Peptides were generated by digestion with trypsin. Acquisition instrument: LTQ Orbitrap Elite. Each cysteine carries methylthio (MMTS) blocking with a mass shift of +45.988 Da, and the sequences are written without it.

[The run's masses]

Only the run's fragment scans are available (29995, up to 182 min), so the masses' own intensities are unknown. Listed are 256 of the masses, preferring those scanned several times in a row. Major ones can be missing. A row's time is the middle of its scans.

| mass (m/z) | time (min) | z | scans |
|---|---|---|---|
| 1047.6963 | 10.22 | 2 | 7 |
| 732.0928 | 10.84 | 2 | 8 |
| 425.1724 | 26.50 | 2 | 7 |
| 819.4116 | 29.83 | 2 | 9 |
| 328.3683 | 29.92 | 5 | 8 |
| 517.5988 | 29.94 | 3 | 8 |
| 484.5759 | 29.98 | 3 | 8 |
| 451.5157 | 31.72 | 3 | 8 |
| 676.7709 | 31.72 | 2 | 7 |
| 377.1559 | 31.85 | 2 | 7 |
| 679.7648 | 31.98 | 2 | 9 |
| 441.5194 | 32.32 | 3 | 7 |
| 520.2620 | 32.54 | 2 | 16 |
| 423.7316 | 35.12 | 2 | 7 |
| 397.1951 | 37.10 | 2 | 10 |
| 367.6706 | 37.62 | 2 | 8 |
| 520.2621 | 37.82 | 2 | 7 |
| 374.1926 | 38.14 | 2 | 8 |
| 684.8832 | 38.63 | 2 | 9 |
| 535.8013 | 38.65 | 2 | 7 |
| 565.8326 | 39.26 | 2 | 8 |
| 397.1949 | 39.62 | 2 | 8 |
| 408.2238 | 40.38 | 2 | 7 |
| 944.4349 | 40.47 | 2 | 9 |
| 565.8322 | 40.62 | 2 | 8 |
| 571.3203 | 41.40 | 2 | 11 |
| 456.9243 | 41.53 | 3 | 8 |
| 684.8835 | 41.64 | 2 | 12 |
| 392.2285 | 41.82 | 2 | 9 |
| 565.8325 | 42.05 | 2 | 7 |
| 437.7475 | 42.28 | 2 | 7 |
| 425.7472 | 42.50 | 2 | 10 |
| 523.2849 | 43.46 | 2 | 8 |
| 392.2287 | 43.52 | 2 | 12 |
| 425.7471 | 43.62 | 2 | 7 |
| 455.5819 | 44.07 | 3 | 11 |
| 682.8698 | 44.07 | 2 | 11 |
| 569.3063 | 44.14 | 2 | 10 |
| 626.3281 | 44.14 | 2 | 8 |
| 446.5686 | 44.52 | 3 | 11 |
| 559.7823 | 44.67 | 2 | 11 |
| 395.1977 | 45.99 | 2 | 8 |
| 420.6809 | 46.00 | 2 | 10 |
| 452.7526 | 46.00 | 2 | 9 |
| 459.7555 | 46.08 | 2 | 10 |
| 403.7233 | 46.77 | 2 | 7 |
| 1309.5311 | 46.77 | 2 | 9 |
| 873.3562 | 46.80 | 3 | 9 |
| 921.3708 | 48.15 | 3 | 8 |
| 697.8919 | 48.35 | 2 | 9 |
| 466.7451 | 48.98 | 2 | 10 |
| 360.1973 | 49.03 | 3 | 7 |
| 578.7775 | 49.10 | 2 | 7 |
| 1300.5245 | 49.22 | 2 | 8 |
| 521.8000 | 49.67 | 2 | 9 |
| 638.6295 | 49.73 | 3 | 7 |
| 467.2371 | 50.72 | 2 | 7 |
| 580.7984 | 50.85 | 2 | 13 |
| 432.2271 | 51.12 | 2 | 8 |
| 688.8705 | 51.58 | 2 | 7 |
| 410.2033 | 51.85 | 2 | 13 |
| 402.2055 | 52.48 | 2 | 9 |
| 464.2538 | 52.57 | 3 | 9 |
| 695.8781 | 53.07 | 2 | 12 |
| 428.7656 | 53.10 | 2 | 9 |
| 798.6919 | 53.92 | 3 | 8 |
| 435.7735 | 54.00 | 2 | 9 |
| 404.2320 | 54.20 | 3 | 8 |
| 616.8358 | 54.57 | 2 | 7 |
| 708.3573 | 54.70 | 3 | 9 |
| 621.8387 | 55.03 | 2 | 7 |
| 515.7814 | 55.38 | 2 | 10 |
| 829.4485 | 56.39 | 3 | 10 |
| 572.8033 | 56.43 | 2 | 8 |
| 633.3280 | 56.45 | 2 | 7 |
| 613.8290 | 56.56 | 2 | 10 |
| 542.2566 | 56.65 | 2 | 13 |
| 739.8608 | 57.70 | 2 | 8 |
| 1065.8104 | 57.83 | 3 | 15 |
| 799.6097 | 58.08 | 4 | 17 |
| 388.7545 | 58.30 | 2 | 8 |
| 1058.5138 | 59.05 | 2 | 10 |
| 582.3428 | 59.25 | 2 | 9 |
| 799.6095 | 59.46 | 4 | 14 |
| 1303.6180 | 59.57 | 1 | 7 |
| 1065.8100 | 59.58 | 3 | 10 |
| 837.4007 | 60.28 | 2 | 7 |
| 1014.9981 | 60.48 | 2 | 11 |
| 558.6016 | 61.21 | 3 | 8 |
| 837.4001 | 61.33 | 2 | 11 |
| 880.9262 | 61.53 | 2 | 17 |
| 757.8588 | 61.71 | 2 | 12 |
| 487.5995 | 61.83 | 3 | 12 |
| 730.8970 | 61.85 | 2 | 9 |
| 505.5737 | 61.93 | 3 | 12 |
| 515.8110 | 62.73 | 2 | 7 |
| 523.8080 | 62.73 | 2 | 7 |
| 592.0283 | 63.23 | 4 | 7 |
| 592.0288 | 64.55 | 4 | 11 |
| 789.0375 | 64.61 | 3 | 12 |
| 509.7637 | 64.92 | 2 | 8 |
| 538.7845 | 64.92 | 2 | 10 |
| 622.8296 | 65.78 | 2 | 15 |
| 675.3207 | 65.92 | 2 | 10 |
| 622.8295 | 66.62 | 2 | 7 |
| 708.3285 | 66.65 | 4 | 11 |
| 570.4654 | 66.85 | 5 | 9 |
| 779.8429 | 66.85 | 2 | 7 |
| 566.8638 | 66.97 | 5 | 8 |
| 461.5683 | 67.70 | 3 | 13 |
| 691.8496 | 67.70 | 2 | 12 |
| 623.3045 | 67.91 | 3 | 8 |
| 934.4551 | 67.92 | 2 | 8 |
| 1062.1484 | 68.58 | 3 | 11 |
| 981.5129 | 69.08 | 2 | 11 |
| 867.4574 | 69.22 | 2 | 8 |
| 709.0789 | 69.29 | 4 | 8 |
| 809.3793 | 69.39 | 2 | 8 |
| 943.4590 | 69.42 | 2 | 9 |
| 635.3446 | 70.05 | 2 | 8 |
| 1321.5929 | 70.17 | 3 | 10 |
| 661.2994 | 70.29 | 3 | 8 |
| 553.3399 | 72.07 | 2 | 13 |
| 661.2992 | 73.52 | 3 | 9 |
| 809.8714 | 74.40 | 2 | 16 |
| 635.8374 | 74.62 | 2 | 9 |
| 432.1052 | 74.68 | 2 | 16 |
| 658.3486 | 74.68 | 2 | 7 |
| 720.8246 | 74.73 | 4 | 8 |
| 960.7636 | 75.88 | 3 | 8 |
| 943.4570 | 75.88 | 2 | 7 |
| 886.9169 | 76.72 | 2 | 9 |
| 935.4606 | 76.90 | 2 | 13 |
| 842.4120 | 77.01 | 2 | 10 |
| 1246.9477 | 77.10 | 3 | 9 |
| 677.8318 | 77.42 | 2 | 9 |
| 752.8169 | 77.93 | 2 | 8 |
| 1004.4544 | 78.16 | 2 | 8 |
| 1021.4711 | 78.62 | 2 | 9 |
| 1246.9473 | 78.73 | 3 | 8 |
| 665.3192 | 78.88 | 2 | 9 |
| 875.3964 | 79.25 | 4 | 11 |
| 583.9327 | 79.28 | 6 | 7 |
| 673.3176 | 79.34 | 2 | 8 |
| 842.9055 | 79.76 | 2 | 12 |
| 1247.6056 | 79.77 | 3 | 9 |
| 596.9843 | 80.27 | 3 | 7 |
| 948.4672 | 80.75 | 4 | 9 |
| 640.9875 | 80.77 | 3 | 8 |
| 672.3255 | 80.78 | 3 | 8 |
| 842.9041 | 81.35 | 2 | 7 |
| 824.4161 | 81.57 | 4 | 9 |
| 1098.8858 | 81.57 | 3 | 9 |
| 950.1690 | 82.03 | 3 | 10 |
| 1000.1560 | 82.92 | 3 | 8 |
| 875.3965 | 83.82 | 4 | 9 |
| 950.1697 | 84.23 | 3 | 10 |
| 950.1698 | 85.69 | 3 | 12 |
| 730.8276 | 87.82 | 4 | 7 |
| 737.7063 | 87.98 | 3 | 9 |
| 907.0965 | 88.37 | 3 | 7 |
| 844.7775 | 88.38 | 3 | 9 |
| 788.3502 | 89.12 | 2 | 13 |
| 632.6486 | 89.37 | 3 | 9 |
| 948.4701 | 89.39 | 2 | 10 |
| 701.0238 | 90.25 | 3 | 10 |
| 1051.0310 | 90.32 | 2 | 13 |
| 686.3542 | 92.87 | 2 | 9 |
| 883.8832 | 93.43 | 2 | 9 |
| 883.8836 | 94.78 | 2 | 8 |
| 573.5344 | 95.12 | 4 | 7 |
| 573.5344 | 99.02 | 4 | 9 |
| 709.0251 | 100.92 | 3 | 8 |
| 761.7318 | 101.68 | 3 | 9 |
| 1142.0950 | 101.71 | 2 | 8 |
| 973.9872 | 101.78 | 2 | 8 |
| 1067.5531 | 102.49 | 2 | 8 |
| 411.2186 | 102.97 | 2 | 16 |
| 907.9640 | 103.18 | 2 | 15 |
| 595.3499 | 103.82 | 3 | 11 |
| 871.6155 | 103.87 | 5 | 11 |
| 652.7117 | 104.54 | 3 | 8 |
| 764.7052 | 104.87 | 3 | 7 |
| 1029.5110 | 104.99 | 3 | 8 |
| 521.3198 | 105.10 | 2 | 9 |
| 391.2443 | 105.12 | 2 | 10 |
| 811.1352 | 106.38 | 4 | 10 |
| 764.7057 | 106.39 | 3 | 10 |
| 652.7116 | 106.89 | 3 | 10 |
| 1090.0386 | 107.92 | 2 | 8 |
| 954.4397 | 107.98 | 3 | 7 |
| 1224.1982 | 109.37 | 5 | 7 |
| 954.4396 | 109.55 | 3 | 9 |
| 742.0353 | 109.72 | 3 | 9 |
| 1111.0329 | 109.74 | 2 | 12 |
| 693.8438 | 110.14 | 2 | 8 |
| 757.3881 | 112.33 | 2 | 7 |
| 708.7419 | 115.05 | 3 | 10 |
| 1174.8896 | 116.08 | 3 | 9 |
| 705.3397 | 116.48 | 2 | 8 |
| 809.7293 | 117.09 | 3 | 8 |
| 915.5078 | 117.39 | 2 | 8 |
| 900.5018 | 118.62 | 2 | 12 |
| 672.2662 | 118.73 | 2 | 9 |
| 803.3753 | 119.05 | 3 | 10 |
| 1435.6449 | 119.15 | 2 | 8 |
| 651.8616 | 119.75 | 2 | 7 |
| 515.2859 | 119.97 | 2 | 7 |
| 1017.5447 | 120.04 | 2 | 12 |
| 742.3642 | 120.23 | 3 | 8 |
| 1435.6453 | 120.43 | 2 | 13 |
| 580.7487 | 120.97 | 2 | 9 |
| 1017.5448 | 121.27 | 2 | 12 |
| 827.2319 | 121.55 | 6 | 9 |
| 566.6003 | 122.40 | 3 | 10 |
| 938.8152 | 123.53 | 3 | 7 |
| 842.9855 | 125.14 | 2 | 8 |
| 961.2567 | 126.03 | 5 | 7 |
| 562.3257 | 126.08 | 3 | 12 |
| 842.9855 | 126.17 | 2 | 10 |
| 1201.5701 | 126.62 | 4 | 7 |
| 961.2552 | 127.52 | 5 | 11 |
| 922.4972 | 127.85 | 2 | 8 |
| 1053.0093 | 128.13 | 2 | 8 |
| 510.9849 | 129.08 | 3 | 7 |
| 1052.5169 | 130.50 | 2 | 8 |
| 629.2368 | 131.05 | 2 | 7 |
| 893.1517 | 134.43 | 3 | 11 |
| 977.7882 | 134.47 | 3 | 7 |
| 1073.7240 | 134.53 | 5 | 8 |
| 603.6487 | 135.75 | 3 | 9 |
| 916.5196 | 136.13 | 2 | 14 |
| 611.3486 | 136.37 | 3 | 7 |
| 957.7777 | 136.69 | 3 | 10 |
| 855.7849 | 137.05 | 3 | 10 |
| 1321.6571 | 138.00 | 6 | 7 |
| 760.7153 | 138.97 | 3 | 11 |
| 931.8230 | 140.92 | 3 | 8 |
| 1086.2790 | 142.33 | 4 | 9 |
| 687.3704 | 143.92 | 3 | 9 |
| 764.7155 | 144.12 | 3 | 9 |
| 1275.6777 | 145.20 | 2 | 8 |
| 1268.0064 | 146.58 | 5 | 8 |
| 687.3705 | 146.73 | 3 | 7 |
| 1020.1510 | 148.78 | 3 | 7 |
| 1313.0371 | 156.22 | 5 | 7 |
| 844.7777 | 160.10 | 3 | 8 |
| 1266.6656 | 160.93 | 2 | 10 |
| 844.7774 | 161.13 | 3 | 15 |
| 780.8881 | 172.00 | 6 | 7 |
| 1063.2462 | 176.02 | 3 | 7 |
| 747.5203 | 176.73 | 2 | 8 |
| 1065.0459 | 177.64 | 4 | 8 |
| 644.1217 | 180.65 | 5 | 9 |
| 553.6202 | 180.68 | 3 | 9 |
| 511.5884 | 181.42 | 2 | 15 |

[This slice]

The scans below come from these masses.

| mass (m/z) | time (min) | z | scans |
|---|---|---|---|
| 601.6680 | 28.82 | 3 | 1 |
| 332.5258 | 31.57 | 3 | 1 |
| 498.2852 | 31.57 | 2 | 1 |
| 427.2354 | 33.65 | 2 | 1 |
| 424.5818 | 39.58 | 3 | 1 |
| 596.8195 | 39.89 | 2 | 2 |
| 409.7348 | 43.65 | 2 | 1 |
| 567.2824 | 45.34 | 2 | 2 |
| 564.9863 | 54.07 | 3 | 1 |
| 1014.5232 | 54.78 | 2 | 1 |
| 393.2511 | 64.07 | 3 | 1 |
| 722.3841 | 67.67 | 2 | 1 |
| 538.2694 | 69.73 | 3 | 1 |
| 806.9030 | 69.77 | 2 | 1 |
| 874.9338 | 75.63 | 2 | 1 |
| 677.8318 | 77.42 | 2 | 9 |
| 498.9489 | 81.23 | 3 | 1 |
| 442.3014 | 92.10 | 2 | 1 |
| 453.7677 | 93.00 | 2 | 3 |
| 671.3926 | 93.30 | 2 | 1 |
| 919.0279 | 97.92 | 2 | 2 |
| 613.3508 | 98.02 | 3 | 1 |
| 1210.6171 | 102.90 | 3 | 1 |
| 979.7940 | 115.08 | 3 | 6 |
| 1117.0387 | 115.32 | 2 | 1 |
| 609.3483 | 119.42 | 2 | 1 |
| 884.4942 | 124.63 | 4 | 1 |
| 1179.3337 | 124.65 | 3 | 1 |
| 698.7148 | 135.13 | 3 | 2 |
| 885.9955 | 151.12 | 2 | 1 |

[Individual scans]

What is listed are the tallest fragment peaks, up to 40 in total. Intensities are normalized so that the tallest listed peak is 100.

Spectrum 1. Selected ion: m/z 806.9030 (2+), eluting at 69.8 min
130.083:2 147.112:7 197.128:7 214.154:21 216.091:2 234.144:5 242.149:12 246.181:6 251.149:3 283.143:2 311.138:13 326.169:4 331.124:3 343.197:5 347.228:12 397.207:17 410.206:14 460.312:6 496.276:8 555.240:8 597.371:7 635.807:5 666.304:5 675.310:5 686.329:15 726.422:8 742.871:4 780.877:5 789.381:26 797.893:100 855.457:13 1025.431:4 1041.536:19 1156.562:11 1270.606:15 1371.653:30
Potential peptides:
  QLTNDWEEHLTVK - near certain
Fragment matches: 147.112 -> y1 | 246.181 -> y2 | 347.228 -> y3 | 460.312 -> y4 | 597.371 -> y5 | 855.457 -> y7 | 1041.536 -> y8 | 1156.562 -> y9 | 1270.606 -> y10 | 635.807 -> y10++ | 1371.653 -> y11 | 686.329 -> y11++ | 742.871 -> y12++ | 242.149 -> b2 | 343.197 -> b3 | 326.169 -> b3-NH3 | 555.240 -> b5-NH3 | 675.310 -> b11-H2O++ | 214.154 -> a2 | 797.893 -> p-H2O++ | 251.149 -> HL internal | 331.124 -> TND internal

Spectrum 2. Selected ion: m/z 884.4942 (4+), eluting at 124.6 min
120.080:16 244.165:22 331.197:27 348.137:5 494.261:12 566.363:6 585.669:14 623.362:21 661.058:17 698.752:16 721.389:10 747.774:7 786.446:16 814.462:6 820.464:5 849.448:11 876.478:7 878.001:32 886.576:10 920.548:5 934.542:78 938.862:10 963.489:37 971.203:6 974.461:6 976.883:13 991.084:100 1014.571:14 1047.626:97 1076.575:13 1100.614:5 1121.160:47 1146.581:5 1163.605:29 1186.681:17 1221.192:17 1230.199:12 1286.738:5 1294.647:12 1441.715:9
Potential peptides:
  VSEALKKFRPQLQTQLILFMSLNQNIYSPK - very likely
Fragment matches: 244.165 -> y2 | 331.197 -> y3 | 494.261 -> y4 | 721.389 -> y6 | 849.448 -> y7 | 963.489 -> y8 | 1076.575 -> y9 | 1163.605 -> y10 | 1294.647 -> y11 | 1441.715 -> y12 | 878.001 -> b15++ | 585.669 -> b15+++ | 934.542 -> b16++ | 623.362 -> b16+++ | 991.084 -> b17++ | 661.058 -> b17+++ | 1047.626 -> b18++ | 698.752 -> b18+++ | 1121.160 -> b19++ | 747.774 -> b19+++ | 1186.681 -> b20++ | 1230.199 -> b21++ | 820.464 -> b21+++ | 1286.738 -> b22++ | 938.862 -> b24+++ | 976.883 -> b25+++ | 1014.571 -> b26+++ | 1146.581 -> y10-NH3 | 1221.192 -> b21-H2O++ | 120.080 -> Imm-F

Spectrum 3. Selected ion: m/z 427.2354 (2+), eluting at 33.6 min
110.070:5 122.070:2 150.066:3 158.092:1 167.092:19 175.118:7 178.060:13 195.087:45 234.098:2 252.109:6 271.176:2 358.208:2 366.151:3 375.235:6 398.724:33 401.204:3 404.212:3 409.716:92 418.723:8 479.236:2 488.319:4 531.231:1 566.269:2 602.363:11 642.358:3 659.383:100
Potential peptides:
  GHGNISIR - near certain
Fragment matches: 175.118 -> y1 | 375.235 -> y3 | 488.319 -> y4 | 602.363 -> y5 | 659.383 -> y6 | 398.724 -> y7++ | 195.087 -> b2 | 252.109 -> b3 | 366.151 -> b4 | 479.236 -> b5 | 566.269 -> b6 | 158.092 -> y1-NH3 | 271.176 -> y2-NH3 | 358.208 -> y3-NH3 | 642.358 -> y6-NH3 | 234.098 -> b3-H2O | 167.092 -> a2 | 418.723 -> p-NH3++ | 110.070 -> Imm-H

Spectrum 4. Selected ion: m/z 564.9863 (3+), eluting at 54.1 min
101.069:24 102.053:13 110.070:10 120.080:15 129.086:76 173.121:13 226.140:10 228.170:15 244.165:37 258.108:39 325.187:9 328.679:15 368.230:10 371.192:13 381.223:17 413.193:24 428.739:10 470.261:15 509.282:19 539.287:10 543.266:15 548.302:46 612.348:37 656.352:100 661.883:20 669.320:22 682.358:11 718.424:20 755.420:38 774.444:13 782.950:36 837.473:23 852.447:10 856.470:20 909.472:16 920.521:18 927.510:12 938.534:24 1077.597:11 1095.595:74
Potential peptides:
  GAEIVKPAATVFQHPK - near certain
Fragment matches: 244.165 -> y2 | 381.223 -> y3 | 509.282 -> y4 | 656.352 -> y5 | 328.679 -> y5++ | 755.420 -> y6 | 856.470 -> y7 | 428.739 -> y7++ | 927.510 -> y8 | 1095.595 -> y10 | 548.302 -> y10++ | 612.348 -> y11++ | 661.883 -> y12++ | 718.424 -> y13++ | 782.950 -> y14++ | 258.108 -> b3 | 371.192 -> b4 | 470.261 -> b5 | 837.473 -> b9 | 938.534 -> b10 | 920.521 -> b10-H2O | 101.069 -> a2 | 228.170 -> VK internal | 368.230 -> KPAA internal | 413.193 -> FQH internal | 102.053 -> Imm-E | 110.070 -> Imm-H | 120.080 -> Imm-F

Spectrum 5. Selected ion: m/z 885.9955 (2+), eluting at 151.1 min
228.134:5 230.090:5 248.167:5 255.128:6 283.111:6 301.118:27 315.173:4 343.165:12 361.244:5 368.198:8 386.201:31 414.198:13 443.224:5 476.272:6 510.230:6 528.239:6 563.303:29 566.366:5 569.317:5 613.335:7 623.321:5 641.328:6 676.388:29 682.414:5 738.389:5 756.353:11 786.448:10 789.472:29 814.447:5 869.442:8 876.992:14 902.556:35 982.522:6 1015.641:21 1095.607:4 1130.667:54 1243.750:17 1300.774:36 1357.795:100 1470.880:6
Potential peptides:
  ADGGLGGLDILLLSDLTK - near certain
Fragment matches: 361.244 -> y3 | 476.272 -> y4 | 563.303 -> y5 | 676.388 -> y6 | 789.472 -> y7 | 902.556 -> y8 | 1015.641 -> y9 | 1130.667 -> y10 | 1243.750 -> y11 | 1300.774 -> y12 | 1357.795 -> y13 | 1470.880 -> y14 | 301.118 -> b4 | 414.198 -> b5 | 528.239 -> b7 | 641.328 -> b8 | 756.353 -> b9 | 869.442 -> b10 | 982.522 -> b11 | 1095.607 -> b12 | 510.230 -> b7-H2O | 623.321 -> b8-H2O | 386.201 -> a5 | 613.335 -> a8 | 876.992 -> p-H2O++ | 228.134 -> GGL internal

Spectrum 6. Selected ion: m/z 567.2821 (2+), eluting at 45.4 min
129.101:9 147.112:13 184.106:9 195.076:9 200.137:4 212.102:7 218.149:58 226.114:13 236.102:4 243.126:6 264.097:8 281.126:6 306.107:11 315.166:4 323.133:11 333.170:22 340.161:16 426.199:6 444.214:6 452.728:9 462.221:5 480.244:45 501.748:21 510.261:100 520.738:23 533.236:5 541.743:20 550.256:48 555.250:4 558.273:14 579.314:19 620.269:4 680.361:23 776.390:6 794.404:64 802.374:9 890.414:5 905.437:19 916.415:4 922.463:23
Potential peptides:
  NPQNTVFDAK - near certain
Fragment matches: 147.112 -> y1 | 218.149 -> y2 | 480.244 -> y4 | 579.314 -> y5 | 680.361 -> y6 | 794.404 -> y7 | 922.463 -> y8 | 510.261 -> y9++ | 212.102 -> b2 | 340.161 -> b3 | 555.250 -> b5 | 916.415 -> b8 | 129.101 -> y1-H2O | 200.137 -> y2-H2O | 315.166 -> y3-H2O | 776.390 -> y7-H2O | 905.437 -> y8-NH3 | 452.728 -> y8-H2O++ | 501.748 -> y9-NH3++ | 195.076 -> b2-NH3 | 323.133 -> b3-NH3 | 184.106 -> a2 | 558.273 -> p-H2O++

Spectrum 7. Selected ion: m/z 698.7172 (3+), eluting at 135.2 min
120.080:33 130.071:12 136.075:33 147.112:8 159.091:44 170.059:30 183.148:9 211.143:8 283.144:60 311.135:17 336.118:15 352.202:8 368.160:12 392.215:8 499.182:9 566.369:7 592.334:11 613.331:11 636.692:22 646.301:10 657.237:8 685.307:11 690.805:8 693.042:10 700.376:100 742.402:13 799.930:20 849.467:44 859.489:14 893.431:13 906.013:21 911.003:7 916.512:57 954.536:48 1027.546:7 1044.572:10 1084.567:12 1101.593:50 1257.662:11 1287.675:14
Potential peptides:
  WPIVDLLDYNHQINLLK - very likely
Fragment matches: 147.112 -> y1 | 1257.662 -> y10 | 799.930 -> y13++ | 849.467 -> y14++ | 906.013 -> y15++ | 954.536 -> y16++ | 636.692 -> y16+++ | 693.042 -> p-NH3+++ | 136.075 -> Imm-Y | 159.091 -> Imm-W

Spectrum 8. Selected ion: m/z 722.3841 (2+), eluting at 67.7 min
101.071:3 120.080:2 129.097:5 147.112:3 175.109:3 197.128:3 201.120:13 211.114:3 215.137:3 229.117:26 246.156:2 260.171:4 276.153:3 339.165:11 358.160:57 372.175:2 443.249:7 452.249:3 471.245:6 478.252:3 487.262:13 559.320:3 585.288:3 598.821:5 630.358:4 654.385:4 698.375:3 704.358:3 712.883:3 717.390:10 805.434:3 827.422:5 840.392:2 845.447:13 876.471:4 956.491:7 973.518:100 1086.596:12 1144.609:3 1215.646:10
Potential peptides:
  VEEIPATSVELEK - near certain
Fragment matches: 147.112 -> y1 | 276.153 -> y2 | 805.434 -> y7 | 876.471 -> y8 | 973.518 -> y9 | 487.262 -> y9++ | 1086.596 -> y10 | 1215.646 -> y11 | 229.117 -> b2 | 358.160 -> b3 | 471.245 -> b4 | 827.422 -> b8 | 956.491 -> y9-NH3 | 478.252 -> y9-H2O++ | 201.120 -> a2 | 443.249 -> a4 | 372.175 -> EEI internal | 585.288 -> PATSVE internal

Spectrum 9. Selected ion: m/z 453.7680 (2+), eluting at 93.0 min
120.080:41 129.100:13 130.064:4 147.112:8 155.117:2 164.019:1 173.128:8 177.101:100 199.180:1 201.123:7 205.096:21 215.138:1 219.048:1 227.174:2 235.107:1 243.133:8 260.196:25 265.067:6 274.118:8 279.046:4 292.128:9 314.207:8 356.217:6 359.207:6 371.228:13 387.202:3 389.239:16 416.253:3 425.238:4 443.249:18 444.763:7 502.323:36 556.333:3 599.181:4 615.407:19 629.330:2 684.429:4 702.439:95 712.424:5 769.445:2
Potential peptides:
  GFSLIELK - near certain
Fragment matches: 147.112 -> y1 | 260.196 -> y2 | 389.239 -> y3 | 502.323 -> y4 | 615.407 -> y5 | 702.439 -> y6 | 205.096 -> b2 | 292.128 -> b3 | 129.100 -> y1-H2O | 371.228 -> y3-H2O | 684.429 -> y6-H2O | 416.253 -> y7-H2O++ | 274.118 -> b3-H2O | 387.202 -> b4-H2O | 629.330 -> b6-H2O | 177.101 -> a2 | 444.763 -> p-H2O++ | 173.128 -> SL-CO internal | 199.180 -> LI-CO internal | 201.123 -> SL internal | 215.138 -> IE-CO internal | 227.174 -> LI internal | 235.107 -> FS internal | 243.133 -> IE internal | 314.207 -> SLI internal | 356.217 -> LIE internal | 443.249 -> SLIE internal | 120.080 -> Imm-F

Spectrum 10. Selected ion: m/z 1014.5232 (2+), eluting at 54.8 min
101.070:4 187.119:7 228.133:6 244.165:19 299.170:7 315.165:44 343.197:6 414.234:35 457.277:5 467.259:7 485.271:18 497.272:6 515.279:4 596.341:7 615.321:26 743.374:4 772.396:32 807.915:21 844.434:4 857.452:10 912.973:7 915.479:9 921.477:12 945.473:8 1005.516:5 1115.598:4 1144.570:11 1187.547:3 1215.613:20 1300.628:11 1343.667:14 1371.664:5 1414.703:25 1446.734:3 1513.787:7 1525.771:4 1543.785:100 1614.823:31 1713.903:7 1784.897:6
Potential peptides:
  TIQATVAQAQATTQPSAGQR - near certain
Fragment matches: 615.321 -> y6 | 743.374 -> y7 | 844.434 -> y8 | 945.473 -> y9 | 1144.570 -> y11 | 1215.613 -> y12 | 1343.667 -> y13 | 1414.703 -> y14 | 1513.787 -> y15 | 1614.823 -> y16 | 807.915 -> y16++ | 343.197 -> b3 | 414.234 -> b4 | 515.279 -> b5 | 497.272 -> b5-H2O | 596.341 -> b6-H2O | 1005.516 -> p-H2O++ | 299.170 -> VAQ internal | 101.070 -> Imm-Q
Likely also present: SVQVAPTETTVGKDEELPK, charge 2, m/z 1014.53; its peaks: 244.165 -> y2 | 315.165 -> b3 | 485.271 -> b5 | 915.479 -> y8 | 1115.598 -> y10 | 1446.734 -> y13 | 1543.785 -> y14 | 1784.897 -> b17

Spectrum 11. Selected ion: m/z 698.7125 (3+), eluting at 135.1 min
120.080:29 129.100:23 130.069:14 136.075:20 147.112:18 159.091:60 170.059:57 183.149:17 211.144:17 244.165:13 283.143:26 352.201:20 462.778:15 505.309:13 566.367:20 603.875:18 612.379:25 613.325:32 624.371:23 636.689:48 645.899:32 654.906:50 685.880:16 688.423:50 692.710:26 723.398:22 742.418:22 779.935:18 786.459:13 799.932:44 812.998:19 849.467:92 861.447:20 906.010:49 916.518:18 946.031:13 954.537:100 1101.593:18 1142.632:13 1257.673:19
Same precursor as scan 7 and at about the same time. Shared peaks include scan 7's y1, y10, y13++, y14++, y15++, y16++ and y16+++.
Potential peptides:
  WPIVDLLDYNHQINLLK - very likely
Fragment matches: 147.112 -> y1 | 244.165 -> y4++ | 1142.632 -> y9 | 1257.673 -> y10 | 685.880 -> y11++ | 742.418 -> y12++ | 799.932 -> y13++ | 849.467 -> y14++ | 906.010 -> y15++ | 954.537 -> y16++ | 636.689 -> y16+++ | 861.447 -> b14++ | 946.031 -> y16-NH3++ | 692.710 -> p-H2O+++ | 183.149 -> PI-CO internal | 211.144 -> PI internal | 136.075 -> Imm-Y | 159.091 -> Imm-W

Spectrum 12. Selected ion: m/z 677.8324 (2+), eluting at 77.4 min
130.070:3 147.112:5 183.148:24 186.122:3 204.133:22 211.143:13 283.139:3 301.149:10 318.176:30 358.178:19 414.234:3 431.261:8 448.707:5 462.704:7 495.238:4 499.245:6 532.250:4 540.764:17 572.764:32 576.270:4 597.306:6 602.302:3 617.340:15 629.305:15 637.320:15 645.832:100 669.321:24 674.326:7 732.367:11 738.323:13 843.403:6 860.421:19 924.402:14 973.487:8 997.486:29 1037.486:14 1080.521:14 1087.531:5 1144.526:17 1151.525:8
Potential peptides:
  PIM[Oxidation]HQDWLNGK - near certain
Fragment matches: 147.112 -> y1 | 204.133 -> y2 | 318.176 -> y3 | 431.261 -> y4 | 617.340 -> y5 | 732.367 -> y6 | 860.421 -> y7 | 997.486 -> y8 | 499.245 -> y8++ | 1144.526 -> y9 | 572.764 -> y9++ | 629.305 -> y10++ | 211.143 -> b2 | 358.178 -> b3 | 495.238 -> b4 | 738.323 -> b6 | 924.402 -> b7 | 462.704 -> b7++ | 1037.486 -> b8 | 1151.525 -> b9 | 576.270 -> b9++ | 186.122 -> y2-H2O | 301.149 -> y3-NH3 | 414.234 -> y4-NH3 | 843.403 -> y7-NH3 | 1080.521 -> y9-CH4SO | 540.764 -> y9-CH4SO++ | 597.306 -> y10-CH4SO++ | 674.326 -> b6-CH4SO | 973.487 -> b8-CH4SO | 1087.531 -> b9-CH4SO | 183.148 -> a2 | 645.832 -> p-CH4SO++ | 669.321 -> p-NH3++

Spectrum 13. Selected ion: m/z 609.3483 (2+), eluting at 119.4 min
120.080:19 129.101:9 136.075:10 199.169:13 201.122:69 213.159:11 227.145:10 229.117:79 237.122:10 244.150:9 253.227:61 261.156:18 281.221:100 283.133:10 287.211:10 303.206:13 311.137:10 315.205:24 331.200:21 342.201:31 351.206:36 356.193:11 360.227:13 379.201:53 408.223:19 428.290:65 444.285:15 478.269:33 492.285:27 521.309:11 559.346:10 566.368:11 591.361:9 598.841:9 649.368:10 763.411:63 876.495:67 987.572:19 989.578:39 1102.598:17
Potential peptides:
  DLLLNQLFNK - near certain
Fragment matches: 261.156 -> y2 | 408.223 -> y3 | 521.309 -> y4 | 649.368 -> y5 | 763.411 -> y6 | 876.495 -> y7 | 989.578 -> y8 | 229.117 -> b2 | 342.201 -> b3 | 129.101 -> y1-H2O | 201.122 -> a2 | 356.193 -> LNQ internal | 120.080 -> Imm-F

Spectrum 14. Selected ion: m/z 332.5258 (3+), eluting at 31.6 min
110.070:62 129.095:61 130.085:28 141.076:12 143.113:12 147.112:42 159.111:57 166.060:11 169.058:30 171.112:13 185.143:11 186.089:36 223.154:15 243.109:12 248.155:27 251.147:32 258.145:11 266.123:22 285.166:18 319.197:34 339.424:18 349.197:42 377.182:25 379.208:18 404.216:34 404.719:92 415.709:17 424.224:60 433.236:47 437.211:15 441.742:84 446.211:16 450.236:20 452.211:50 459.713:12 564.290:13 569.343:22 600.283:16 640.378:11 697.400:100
Potential peptides:
  IGQGAHIATK - near certain
Fragment matches: 147.112 -> y1 | 319.197 -> y3 | 569.343 -> y5 | 640.378 -> y6 | 697.400 -> y7 | 349.197 -> y7++ | 441.742 -> y9++ | 171.112 -> b2 | 564.290 -> b6 | 130.085 -> y1-NH3 | 404.719 -> y8-NH3++ | 433.236 -> y9-NH3++ | 186.089 -> GQ internal | 243.109 -> GQG internal | 266.123 -> GAH internal | 379.208 -> GAHI internal | 110.070 -> Imm-H

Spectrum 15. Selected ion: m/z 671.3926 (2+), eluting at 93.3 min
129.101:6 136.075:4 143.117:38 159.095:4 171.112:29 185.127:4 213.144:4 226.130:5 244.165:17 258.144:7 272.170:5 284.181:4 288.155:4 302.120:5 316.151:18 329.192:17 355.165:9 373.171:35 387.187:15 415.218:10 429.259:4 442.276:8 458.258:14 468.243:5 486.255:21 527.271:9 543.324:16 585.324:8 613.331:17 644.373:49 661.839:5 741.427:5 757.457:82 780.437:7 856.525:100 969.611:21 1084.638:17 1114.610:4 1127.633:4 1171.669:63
Potential peptides:
  AVSDIVLTTLGPR - near certain
Fragment matches: 272.170 -> y2 | 329.192 -> y3 | 442.276 -> y4 | 543.324 -> y5 | 644.373 -> y6 | 757.457 -> y7 | 856.525 -> y8 | 969.611 -> y9 | 1084.638 -> y10 | 1171.669 -> y11 | 171.112 -> b2 | 258.144 -> b3 | 373.171 -> b4 | 486.255 -> b5 | 585.324 -> b6 | 355.165 -> b4-H2O | 468.243 -> b5-H2O | 143.117 -> a2 | 458.258 -> a5 | 316.151 -> SDI internal | 415.218 -> VSDI internal

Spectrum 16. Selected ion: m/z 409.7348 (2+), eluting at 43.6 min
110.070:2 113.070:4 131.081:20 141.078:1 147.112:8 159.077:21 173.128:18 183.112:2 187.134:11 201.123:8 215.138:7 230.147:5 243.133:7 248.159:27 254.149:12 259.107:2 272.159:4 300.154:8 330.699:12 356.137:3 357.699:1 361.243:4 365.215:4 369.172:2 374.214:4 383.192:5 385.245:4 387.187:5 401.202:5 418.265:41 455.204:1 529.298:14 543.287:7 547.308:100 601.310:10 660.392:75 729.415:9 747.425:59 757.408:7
Potential peptides:
  ASIEGITK - near certain
Fragment matches: 147.112 -> y1 | 248.159 -> y2 | 361.243 -> y3 | 418.265 -> y4 | 547.308 -> y5 | 660.392 -> y6 | 330.699 -> y6++ | 747.425 -> y7 | 374.214 -> y7++ | 159.077 -> b2 | 272.159 -> b3 | 401.202 -> b4 | 230.147 -> y2-H2O | 201.123 -> y4-NH3++ | 529.298 -> y5-H2O | 729.415 -> y7-H2O | 254.149 -> b3-H2O | 383.192 -> b4-H2O | 131.081 -> a2 | 215.138 -> IT internal | 243.133 -> IE internal | 300.154 -> IEG internal | 387.187 -> SIEG internal

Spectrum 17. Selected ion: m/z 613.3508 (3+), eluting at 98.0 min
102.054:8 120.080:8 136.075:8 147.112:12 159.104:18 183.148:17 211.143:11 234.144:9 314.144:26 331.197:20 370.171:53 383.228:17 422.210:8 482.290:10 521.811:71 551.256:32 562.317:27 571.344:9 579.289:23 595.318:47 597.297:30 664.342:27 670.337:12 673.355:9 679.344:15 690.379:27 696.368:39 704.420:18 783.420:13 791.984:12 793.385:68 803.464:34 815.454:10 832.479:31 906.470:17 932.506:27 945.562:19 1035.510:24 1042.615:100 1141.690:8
Potential peptides:
  NQAPSVVVPLQTTELIK as its M+1 isotope - near certain
Fragment matches: 147.112 -> y1 | 704.420 -> y6 | 832.479 -> y7 | 945.562 -> y8 | 1042.615 -> y9 | 521.811 -> y9++ | 1141.690 -> y10 | 571.344 -> y10++ | 314.144 -> b3 | 597.297 -> b6 | 696.368 -> b7 | 815.454 -> y7-NH3 | 579.289 -> b6-H2O | 679.344 -> b7-NH3 | 183.148 -> PL-CO internal | 211.143 -> PL internal | 383.228 -> PSVV internal | 670.337 -> PLQTTE internal | 102.054 -> Imm-E

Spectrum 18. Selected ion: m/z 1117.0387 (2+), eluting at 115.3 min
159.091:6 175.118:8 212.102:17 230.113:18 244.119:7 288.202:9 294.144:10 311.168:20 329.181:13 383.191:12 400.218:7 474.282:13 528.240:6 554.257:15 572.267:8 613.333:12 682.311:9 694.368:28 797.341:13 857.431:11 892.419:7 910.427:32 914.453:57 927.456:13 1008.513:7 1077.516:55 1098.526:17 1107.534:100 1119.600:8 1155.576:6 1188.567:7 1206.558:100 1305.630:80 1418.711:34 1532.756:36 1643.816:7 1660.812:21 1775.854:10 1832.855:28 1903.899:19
Potential peptides: no peptide assigned

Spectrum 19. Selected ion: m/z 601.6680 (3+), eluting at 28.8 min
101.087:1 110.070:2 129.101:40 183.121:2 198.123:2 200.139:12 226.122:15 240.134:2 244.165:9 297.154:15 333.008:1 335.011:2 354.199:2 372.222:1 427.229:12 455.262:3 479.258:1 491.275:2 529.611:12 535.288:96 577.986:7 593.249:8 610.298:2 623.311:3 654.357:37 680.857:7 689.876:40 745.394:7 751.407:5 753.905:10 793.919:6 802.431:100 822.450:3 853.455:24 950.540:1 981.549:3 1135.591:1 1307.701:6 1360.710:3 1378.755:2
Potential peptides:
  AKPQAPTQKPQQQQPK - near certain
Fragment matches: 244.165 -> y2 | 372.222 -> y3 | 853.455 -> y7 | 427.229 -> y7++ | 981.549 -> y8 | 491.275 -> y8++ | 1307.701 -> y11 | 654.357 -> y11++ | 1378.755 -> y12 | 689.876 -> y12++ | 753.905 -> y13++ | 802.431 -> y14++ | 535.288 -> y14+++ | 577.986 -> y15+++ | 200.139 -> b2 | 822.450 -> b8 | 950.540 -> b9 | 129.101 -> y1-H2O | 1360.710 -> y12-H2O | 745.394 -> y13-NH3++ | 793.919 -> y14-NH3++ | 479.258 -> b5-NH3 | 240.134 -> b5-NH3++ | 297.154 -> PQA internal | 455.262 -> PTQK internal | 610.298 -> PQQQQ internal | 623.311 -> PQAPTQ internal

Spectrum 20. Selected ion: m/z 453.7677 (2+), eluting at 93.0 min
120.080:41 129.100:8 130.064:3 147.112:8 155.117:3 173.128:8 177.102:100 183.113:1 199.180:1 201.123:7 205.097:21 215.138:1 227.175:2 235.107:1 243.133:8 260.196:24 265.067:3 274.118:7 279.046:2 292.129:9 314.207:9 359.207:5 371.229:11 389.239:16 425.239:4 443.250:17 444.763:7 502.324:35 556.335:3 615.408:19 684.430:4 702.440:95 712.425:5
Same precursor as scan 9 and at about the same time. The peaks in common include scan 9's b2, b3, y1, y2, y3, y4, y5 and y6.
Potential peptides:
  GFSLIELK - near certain
Fragment matches: 147.112 -> y1 | 260.196 -> y2 | 389.239 -> y3 | 502.324 -> y4 | 615.408 -> y5 | 702.440 -> y6 | 205.097 -> b2 | 292.129 -> b3 | 371.229 -> y3-H2O | 684.430 -> y6-H2O | 274.118 -> b3-H2O | 177.102 -> a2 | 444.763 -> p-H2O++ | 173.128 -> SL-CO internal | 183.113 -> SL-H2O internal | 199.180 -> LI-CO internal | 201.123 -> SL internal | 215.138 -> IE-CO internal | 227.175 -> LI internal | 235.107 -> FS internal | 243.133 -> IE internal | 314.207 -> SLI internal | 443.250 -> SLIE internal | 120.080 -> Imm-F

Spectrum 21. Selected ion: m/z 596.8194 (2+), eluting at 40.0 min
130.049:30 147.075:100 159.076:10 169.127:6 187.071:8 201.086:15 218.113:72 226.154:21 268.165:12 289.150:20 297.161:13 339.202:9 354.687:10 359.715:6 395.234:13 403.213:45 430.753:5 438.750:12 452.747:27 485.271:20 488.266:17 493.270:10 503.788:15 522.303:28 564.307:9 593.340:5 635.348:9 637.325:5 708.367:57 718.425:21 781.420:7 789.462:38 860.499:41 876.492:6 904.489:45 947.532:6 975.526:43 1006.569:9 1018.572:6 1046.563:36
Potential peptides:
  DAPKPQAPVAAQ - near certain
Fragment matches: 147.075 -> y1 | 218.113 -> y2 | 289.150 -> y3 | 485.271 -> y5 | 781.420 -> y8 | 1006.569 -> y10 | 503.788 -> y10++ | 187.071 -> b2 | 637.325 -> b6 | 708.367 -> b7 | 354.687 -> b7++ | 403.213 -> b8++ | 904.489 -> b9 | 452.747 -> b9++ | 975.526 -> b10 | 488.266 -> b10++ | 1046.563 -> b11 | 130.049 -> y1-NH3 | 201.086 -> y2-NH3 | 159.076 -> a2 | 876.492 -> a9 | 947.532 -> a10 | 1018.572 -> a11 | 226.154 -> PK internal | 268.165 -> APV internal | 339.202 -> APVA internal | 522.303 -> PKPQA internal

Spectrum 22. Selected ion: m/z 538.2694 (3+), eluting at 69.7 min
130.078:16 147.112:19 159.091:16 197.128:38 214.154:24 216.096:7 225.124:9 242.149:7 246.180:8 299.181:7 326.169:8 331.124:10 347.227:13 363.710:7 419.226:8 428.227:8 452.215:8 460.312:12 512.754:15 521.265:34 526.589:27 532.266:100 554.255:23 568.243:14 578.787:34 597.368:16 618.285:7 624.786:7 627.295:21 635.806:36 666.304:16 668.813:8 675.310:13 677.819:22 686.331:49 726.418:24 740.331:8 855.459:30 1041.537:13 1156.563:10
Same neutral mass as scan 1, at another charge and at about the same time. Recurring here: that scan's y3, y4, y5, y7, y8, y9, y10++ and y11++.
Potential peptides:
  QLTNDWEEHLTVK - near certain
Fragment matches: 147.112 -> y1 | 246.180 -> y2 | 347.227 -> y3 | 460.312 -> y4 | 597.368 -> y5 | 726.418 -> y6 | 363.710 -> y6++ | 855.459 -> y7 | 428.227 -> y7++ | 1041.537 -> y8 | 521.265 -> y8++ | 1156.563 -> y9 | 578.787 -> y9++ | 635.806 -> y10++ | 686.331 -> y11++ | 242.149 -> b2 | 419.226 -> y7-H2O++ | 512.754 -> y8-NH3++ | 627.295 -> y10-NH3++ | 677.819 -> y11-NH3++ | 225.124 -> b2-NH3 | 326.169 -> b3-NH3 | 554.255 -> b5-H2O | 740.331 -> b6-H2O | 568.243 -> b9-H2O++ | 624.786 -> b10-H2O++ | 675.310 -> b11-H2O++ | 214.154 -> a2 | 532.266 -> p-H2O+++ | 216.096 -> TN internal | 331.124 -> TND internal | 159.091 -> Imm-W

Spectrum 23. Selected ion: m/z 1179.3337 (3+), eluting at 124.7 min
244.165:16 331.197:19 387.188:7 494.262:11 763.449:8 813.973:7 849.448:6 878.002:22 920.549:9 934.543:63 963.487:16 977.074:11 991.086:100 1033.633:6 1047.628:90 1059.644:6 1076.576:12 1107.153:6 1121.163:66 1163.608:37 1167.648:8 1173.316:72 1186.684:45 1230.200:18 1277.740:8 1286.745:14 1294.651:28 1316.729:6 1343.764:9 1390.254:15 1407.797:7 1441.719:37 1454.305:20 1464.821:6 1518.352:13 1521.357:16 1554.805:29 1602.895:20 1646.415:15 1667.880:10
Potential peptides:
  VSEALKKFRPQLQTQLILFMSLNQNIYSPK as its M+1 isotope - very likely
Fragment matches: 244.165 -> y2 | 331.197 -> y3 | 494.262 -> y4 | 849.448 -> y7 | 963.487 -> y8 | 1076.576 -> y9 | 1163.608 -> y10 | 1294.651 -> y11 | 1441.719 -> y12 | 1554.805 -> y13 | 1667.880 -> y14 | 1316.729 -> y22++ | 1390.254 -> y23++ | 1454.305 -> y24++ | 1518.352 -> y25++ | 387.188 -> b4 | 1059.644 -> b9 | 763.449 -> b13++ | 813.973 -> b14++ | 878.002 -> b15++ | 934.543 -> b16++ | 991.086 -> b17++ | 1047.628 -> b18++ | 1121.163 -> b19++ | 1186.684 -> b20++ | 1230.200 -> b21++ | 1286.745 -> b22++ | 1343.764 -> b23++ | 1407.797 -> b24++ | 1464.821 -> b25++ | 1521.357 -> b26++ | 1602.895 -> b27++ | 1646.415 -> b28++ | 1277.740 -> b22-H2O++ | 1173.316 -> p-NH3+++

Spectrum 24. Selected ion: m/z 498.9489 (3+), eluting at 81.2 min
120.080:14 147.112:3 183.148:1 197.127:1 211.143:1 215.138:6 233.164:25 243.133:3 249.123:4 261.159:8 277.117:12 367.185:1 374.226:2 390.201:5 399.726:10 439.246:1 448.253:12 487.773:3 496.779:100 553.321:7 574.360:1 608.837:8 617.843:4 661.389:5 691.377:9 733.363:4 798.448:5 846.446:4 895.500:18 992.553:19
Potential peptides:
  LFELPPHSSINLK - likely
  LFELPPHSSLNLK - long shot
Fragment matches, taking the likeliest candidate: 147.112 -> y1 | 574.360 -> y5 | 661.389 -> y6 | 798.448 -> y7 | 399.726 -> y7++ | 895.500 -> y8 | 448.253 -> y8++ | 992.553 -> y9 | 496.779 -> y9++ | 553.321 -> y10++ | 617.843 -> y11++ | 691.377 -> y12++ | 261.159 -> b2 | 390.201 -> b3 | 439.246 -> y8-H2O++ | 487.773 -> y9-H2O++ | 608.837 -> y11-H2O++ | 233.164 -> a2 | 183.148 -> LP-CO internal | 211.143 -> LP internal | 215.138 -> EL-CO internal | 243.133 -> EL internal | 249.123 -> FE-CO internal | 277.117 -> FE internal | 120.080 -> Imm-F

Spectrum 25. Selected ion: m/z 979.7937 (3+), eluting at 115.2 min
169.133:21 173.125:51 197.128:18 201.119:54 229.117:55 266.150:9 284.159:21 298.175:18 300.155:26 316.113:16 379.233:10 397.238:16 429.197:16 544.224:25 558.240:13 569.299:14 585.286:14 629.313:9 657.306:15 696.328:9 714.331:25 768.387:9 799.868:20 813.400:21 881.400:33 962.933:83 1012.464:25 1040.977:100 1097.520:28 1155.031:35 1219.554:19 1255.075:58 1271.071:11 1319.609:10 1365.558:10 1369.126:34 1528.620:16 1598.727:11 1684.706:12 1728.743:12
Potential peptides: unknown

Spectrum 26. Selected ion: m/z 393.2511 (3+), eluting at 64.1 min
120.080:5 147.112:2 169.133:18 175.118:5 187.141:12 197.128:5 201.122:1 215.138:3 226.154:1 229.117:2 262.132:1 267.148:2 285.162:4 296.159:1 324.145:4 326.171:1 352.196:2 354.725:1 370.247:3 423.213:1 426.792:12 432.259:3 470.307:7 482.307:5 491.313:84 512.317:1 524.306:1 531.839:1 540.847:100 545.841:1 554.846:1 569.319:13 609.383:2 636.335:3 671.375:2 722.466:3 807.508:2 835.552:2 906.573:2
Potential peptides:
  PVELLRPVVR - near certain
Fragment matches: 175.118 -> y1 | 470.307 -> y4 | 370.247 -> y6++ | 426.792 -> y7++ | 491.313 -> y8++ | 540.847 -> y9++ | 197.128 -> b2 | 326.171 -> b3 | 354.725 -> b6++ | 609.383 -> y5-NH3 | 722.466 -> y6-NH3 | 835.552 -> y7-NH3 | 482.307 -> y8-H2O++ | 531.839 -> y9-H2O++ | 169.133 -> a2 | 201.122 -> VE-CO internal | 229.117 -> VE internal | 512.317 -> ELLR internal

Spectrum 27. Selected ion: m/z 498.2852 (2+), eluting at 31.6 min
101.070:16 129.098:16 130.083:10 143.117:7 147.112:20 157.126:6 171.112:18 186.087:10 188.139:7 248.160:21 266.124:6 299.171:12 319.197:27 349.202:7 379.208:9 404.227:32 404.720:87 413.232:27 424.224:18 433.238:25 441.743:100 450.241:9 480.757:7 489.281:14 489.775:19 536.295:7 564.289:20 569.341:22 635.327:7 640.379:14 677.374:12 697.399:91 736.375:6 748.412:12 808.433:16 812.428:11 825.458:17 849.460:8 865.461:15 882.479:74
Same neutral mass as scan 14, at another charge and at about the same time. Shared peaks include scan 14's b6, y1, y3, y5, y6, y7, y7++ and y9++.
Potential peptides:
  IGQGAHIATK - near certain
Fragment matches: 147.112 -> y1 | 248.160 -> y2 | 319.197 -> y3 | 569.341 -> y5 | 640.379 -> y6 | 697.399 -> y7 | 349.202 -> y7++ | 825.458 -> y8 | 413.232 -> y8++ | 882.479 -> y9 | 441.743 -> y9++ | 171.112 -> b2 | 299.171 -> b3 | 564.289 -> b6 | 677.374 -> b7 | 748.412 -> b8 | 849.460 -> b9 | 808.433 -> y8-NH3 | 404.227 -> y8-H2O++ | 404.720 -> y8-NH3++ | 865.461 -> y9-NH3 | 143.117 -> a2 | 536.295 -> a6 | 489.281 -> p-H2O++ | 489.775 -> p-NH3++ | 186.087 -> GQ internal | 266.124 -> GAH internal | 379.208 -> GAHI internal | 101.070 -> Imm-Q

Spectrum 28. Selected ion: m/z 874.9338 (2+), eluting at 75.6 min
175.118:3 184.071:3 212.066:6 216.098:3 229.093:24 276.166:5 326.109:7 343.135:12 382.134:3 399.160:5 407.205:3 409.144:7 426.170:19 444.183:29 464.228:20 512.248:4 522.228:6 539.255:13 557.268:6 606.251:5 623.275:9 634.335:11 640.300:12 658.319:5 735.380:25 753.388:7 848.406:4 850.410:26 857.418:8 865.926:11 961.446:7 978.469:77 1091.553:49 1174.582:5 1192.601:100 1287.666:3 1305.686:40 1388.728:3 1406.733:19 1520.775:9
Potential peptides:
  NNNTLTIQDTGIGMTR - near certain
Fragment matches: 175.118 -> y1 | 276.166 -> y2 | 407.205 -> y3 | 464.228 -> y4 | 634.335 -> y6 | 735.380 -> y7 | 850.410 -> y8 | 978.469 -> y9 | 1091.553 -> y10 | 1192.601 -> y11 | 1305.686 -> y12 | 1406.733 -> y13 | 1520.775 -> y14 | 229.093 -> b2 | 343.135 -> b3 | 444.183 -> b4 | 557.268 -> b5 | 658.319 -> b6 | 961.446 -> y9-NH3 | 1174.582 -> y11-H2O | 1287.666 -> y12-H2O | 1388.728 -> y13-H2O | 212.066 -> b2-NH3 | 326.109 -> b3-NH3 | 426.170 -> b4-H2O | 539.255 -> b5-H2O | 640.300 -> b6-H2O | 753.388 -> b7-H2O | 865.926 -> p-H2O++ | 216.098 -> NT internal

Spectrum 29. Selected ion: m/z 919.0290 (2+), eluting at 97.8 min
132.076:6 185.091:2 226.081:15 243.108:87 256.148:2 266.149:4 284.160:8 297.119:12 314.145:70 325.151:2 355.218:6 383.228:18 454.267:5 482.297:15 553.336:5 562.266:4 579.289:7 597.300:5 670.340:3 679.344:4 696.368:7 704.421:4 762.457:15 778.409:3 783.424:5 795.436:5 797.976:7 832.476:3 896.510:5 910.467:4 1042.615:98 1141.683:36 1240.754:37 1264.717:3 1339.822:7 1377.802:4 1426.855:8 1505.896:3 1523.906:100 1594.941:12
Potential peptides:
  NQAPSVVVPLQTTELIK - near certain
Fragment matches: 704.421 -> y6 | 832.476 -> y7 | 1042.615 -> y9 | 1141.683 -> y10 | 1240.754 -> y11 | 1339.822 -> y12 | 1426.855 -> y13 | 1523.906 -> y14 | 762.457 -> y14++ | 1594.941 -> y15 | 797.976 -> y15++ | 243.108 -> b2 | 314.145 -> b3 | 597.300 -> b6 | 696.368 -> b7 | 795.436 -> b8 | 1505.896 -> y14-H2O | 226.081 -> b2-NH3 | 297.119 -> b3-NH3 | 579.289 -> b6-H2O | 679.344 -> b7-NH3 | 778.409 -> b8-NH3 | 185.091 -> PS internal | 266.149 -> PSV-H2O internal | 284.160 -> PSV internal | 383.228 -> PSVV internal | 482.297 -> PSVVV internal | 670.340 -> PLQTTE internal

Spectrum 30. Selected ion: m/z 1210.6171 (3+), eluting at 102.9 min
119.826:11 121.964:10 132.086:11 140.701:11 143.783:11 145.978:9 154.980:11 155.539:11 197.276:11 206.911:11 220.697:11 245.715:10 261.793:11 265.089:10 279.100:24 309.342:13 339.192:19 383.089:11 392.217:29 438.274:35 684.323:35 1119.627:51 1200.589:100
Potential peptides: no confident match

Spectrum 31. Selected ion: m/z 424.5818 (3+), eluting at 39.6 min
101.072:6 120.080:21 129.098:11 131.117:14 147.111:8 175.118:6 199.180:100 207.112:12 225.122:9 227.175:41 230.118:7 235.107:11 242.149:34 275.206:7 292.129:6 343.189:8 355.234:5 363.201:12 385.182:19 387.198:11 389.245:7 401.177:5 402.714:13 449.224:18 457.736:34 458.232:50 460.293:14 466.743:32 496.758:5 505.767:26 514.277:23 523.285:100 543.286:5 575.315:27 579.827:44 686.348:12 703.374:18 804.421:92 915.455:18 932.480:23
Potential peptides:
  LLLQTQDANKK - near certain
Fragment matches: 147.111 -> y1 | 275.206 -> y2 | 575.315 -> y5 | 703.374 -> y6 | 804.421 -> y7 | 402.714 -> y7++ | 932.480 -> y8 | 466.743 -> y8++ | 523.285 -> y9++ | 579.827 -> y10++ | 227.175 -> b2 | 686.348 -> y6-NH3 | 915.455 -> y8-NH3 | 457.736 -> y8-H2O++ | 458.232 -> y8-NH3++ | 514.277 -> y9-H2O++ | 199.180 -> a2 | 242.149 -> LQ internal | 355.234 -> LLQ internal | 101.072 -> Imm-Q

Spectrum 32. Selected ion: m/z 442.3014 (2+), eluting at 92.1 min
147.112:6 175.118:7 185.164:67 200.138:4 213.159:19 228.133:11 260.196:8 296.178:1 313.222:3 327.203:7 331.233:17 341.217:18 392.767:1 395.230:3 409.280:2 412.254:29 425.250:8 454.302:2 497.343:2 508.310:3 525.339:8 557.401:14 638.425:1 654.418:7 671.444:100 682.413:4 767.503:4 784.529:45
Potential peptides:
  VLNLLAIK - near certain
Fragment matches: 147.112 -> y1 | 260.196 -> y2 | 331.233 -> y3 | 557.401 -> y5 | 671.444 -> y6 | 784.529 -> y7 | 392.767 -> y7++ | 213.159 -> b2 | 327.203 -> b3 | 313.222 -> y3-H2O | 654.418 -> y6-NH3 | 767.503 -> y7-NH3 | 185.164 -> a2 | 200.138 -> LN-CO internal | 228.133 -> LN internal | 341.217 -> LNL internal | 412.254 -> NLLA internal | 454.302 -> LNLL internal

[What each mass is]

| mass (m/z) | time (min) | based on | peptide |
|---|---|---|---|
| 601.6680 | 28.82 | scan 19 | AKPQAPTQKPQQQQPK |
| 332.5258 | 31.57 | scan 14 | IGQGAHIATK |
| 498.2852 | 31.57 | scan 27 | IGQGAHIATK |
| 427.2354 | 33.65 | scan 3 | GHGNISIR |
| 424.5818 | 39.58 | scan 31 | LLLQTQDANKK |
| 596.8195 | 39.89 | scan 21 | DAPKPQAPVAAQ |
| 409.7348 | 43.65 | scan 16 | ASIEGITK |
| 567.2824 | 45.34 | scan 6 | NPQNTVFDAK |
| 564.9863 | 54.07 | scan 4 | GAEIVKPAATVFQHPK |
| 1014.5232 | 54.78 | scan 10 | TIQATVAQAQATTQPSAGQR |
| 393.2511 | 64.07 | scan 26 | PVELLRPVVR |
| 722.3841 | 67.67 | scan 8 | VEEIPATSVELEK |
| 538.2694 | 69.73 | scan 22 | QLTNDWEEHLTVK |
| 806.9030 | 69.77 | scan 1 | QLTNDWEEHLTVK |
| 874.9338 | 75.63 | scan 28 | NNNTLTIQDTGIGMTR |
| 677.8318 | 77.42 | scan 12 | PIM[Oxidation]HQDWLNGK |
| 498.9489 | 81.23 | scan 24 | LFELPPHSSINLK (I or L uncertain) |
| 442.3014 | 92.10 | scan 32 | VLNLLAIK |
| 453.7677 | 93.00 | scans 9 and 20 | GFSLIELK |
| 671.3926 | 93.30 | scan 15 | AVSDIVLTTLGPR |
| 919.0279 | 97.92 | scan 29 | NQAPSVVVPLQTTELIK |
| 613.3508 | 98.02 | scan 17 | NQAPSVVVPLQTTELIK as its M+1 isotope |
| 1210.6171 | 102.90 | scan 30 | not assigned |
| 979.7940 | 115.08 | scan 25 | not assigned |
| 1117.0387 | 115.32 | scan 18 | not assigned |
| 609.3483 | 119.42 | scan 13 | DLLLNQLFNK |
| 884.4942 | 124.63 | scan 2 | VSEALKKFRPQLQTQLILFMSLNQNIYSPK |
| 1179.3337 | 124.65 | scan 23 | VSEALKKFRPQLQTQLILFMSLNQNIYSPK as its M+1 isotope |
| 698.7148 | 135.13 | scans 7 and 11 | WPIVDLLDYNHQINLLK |
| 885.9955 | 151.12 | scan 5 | ADGGLGGLDILLLSDLTK |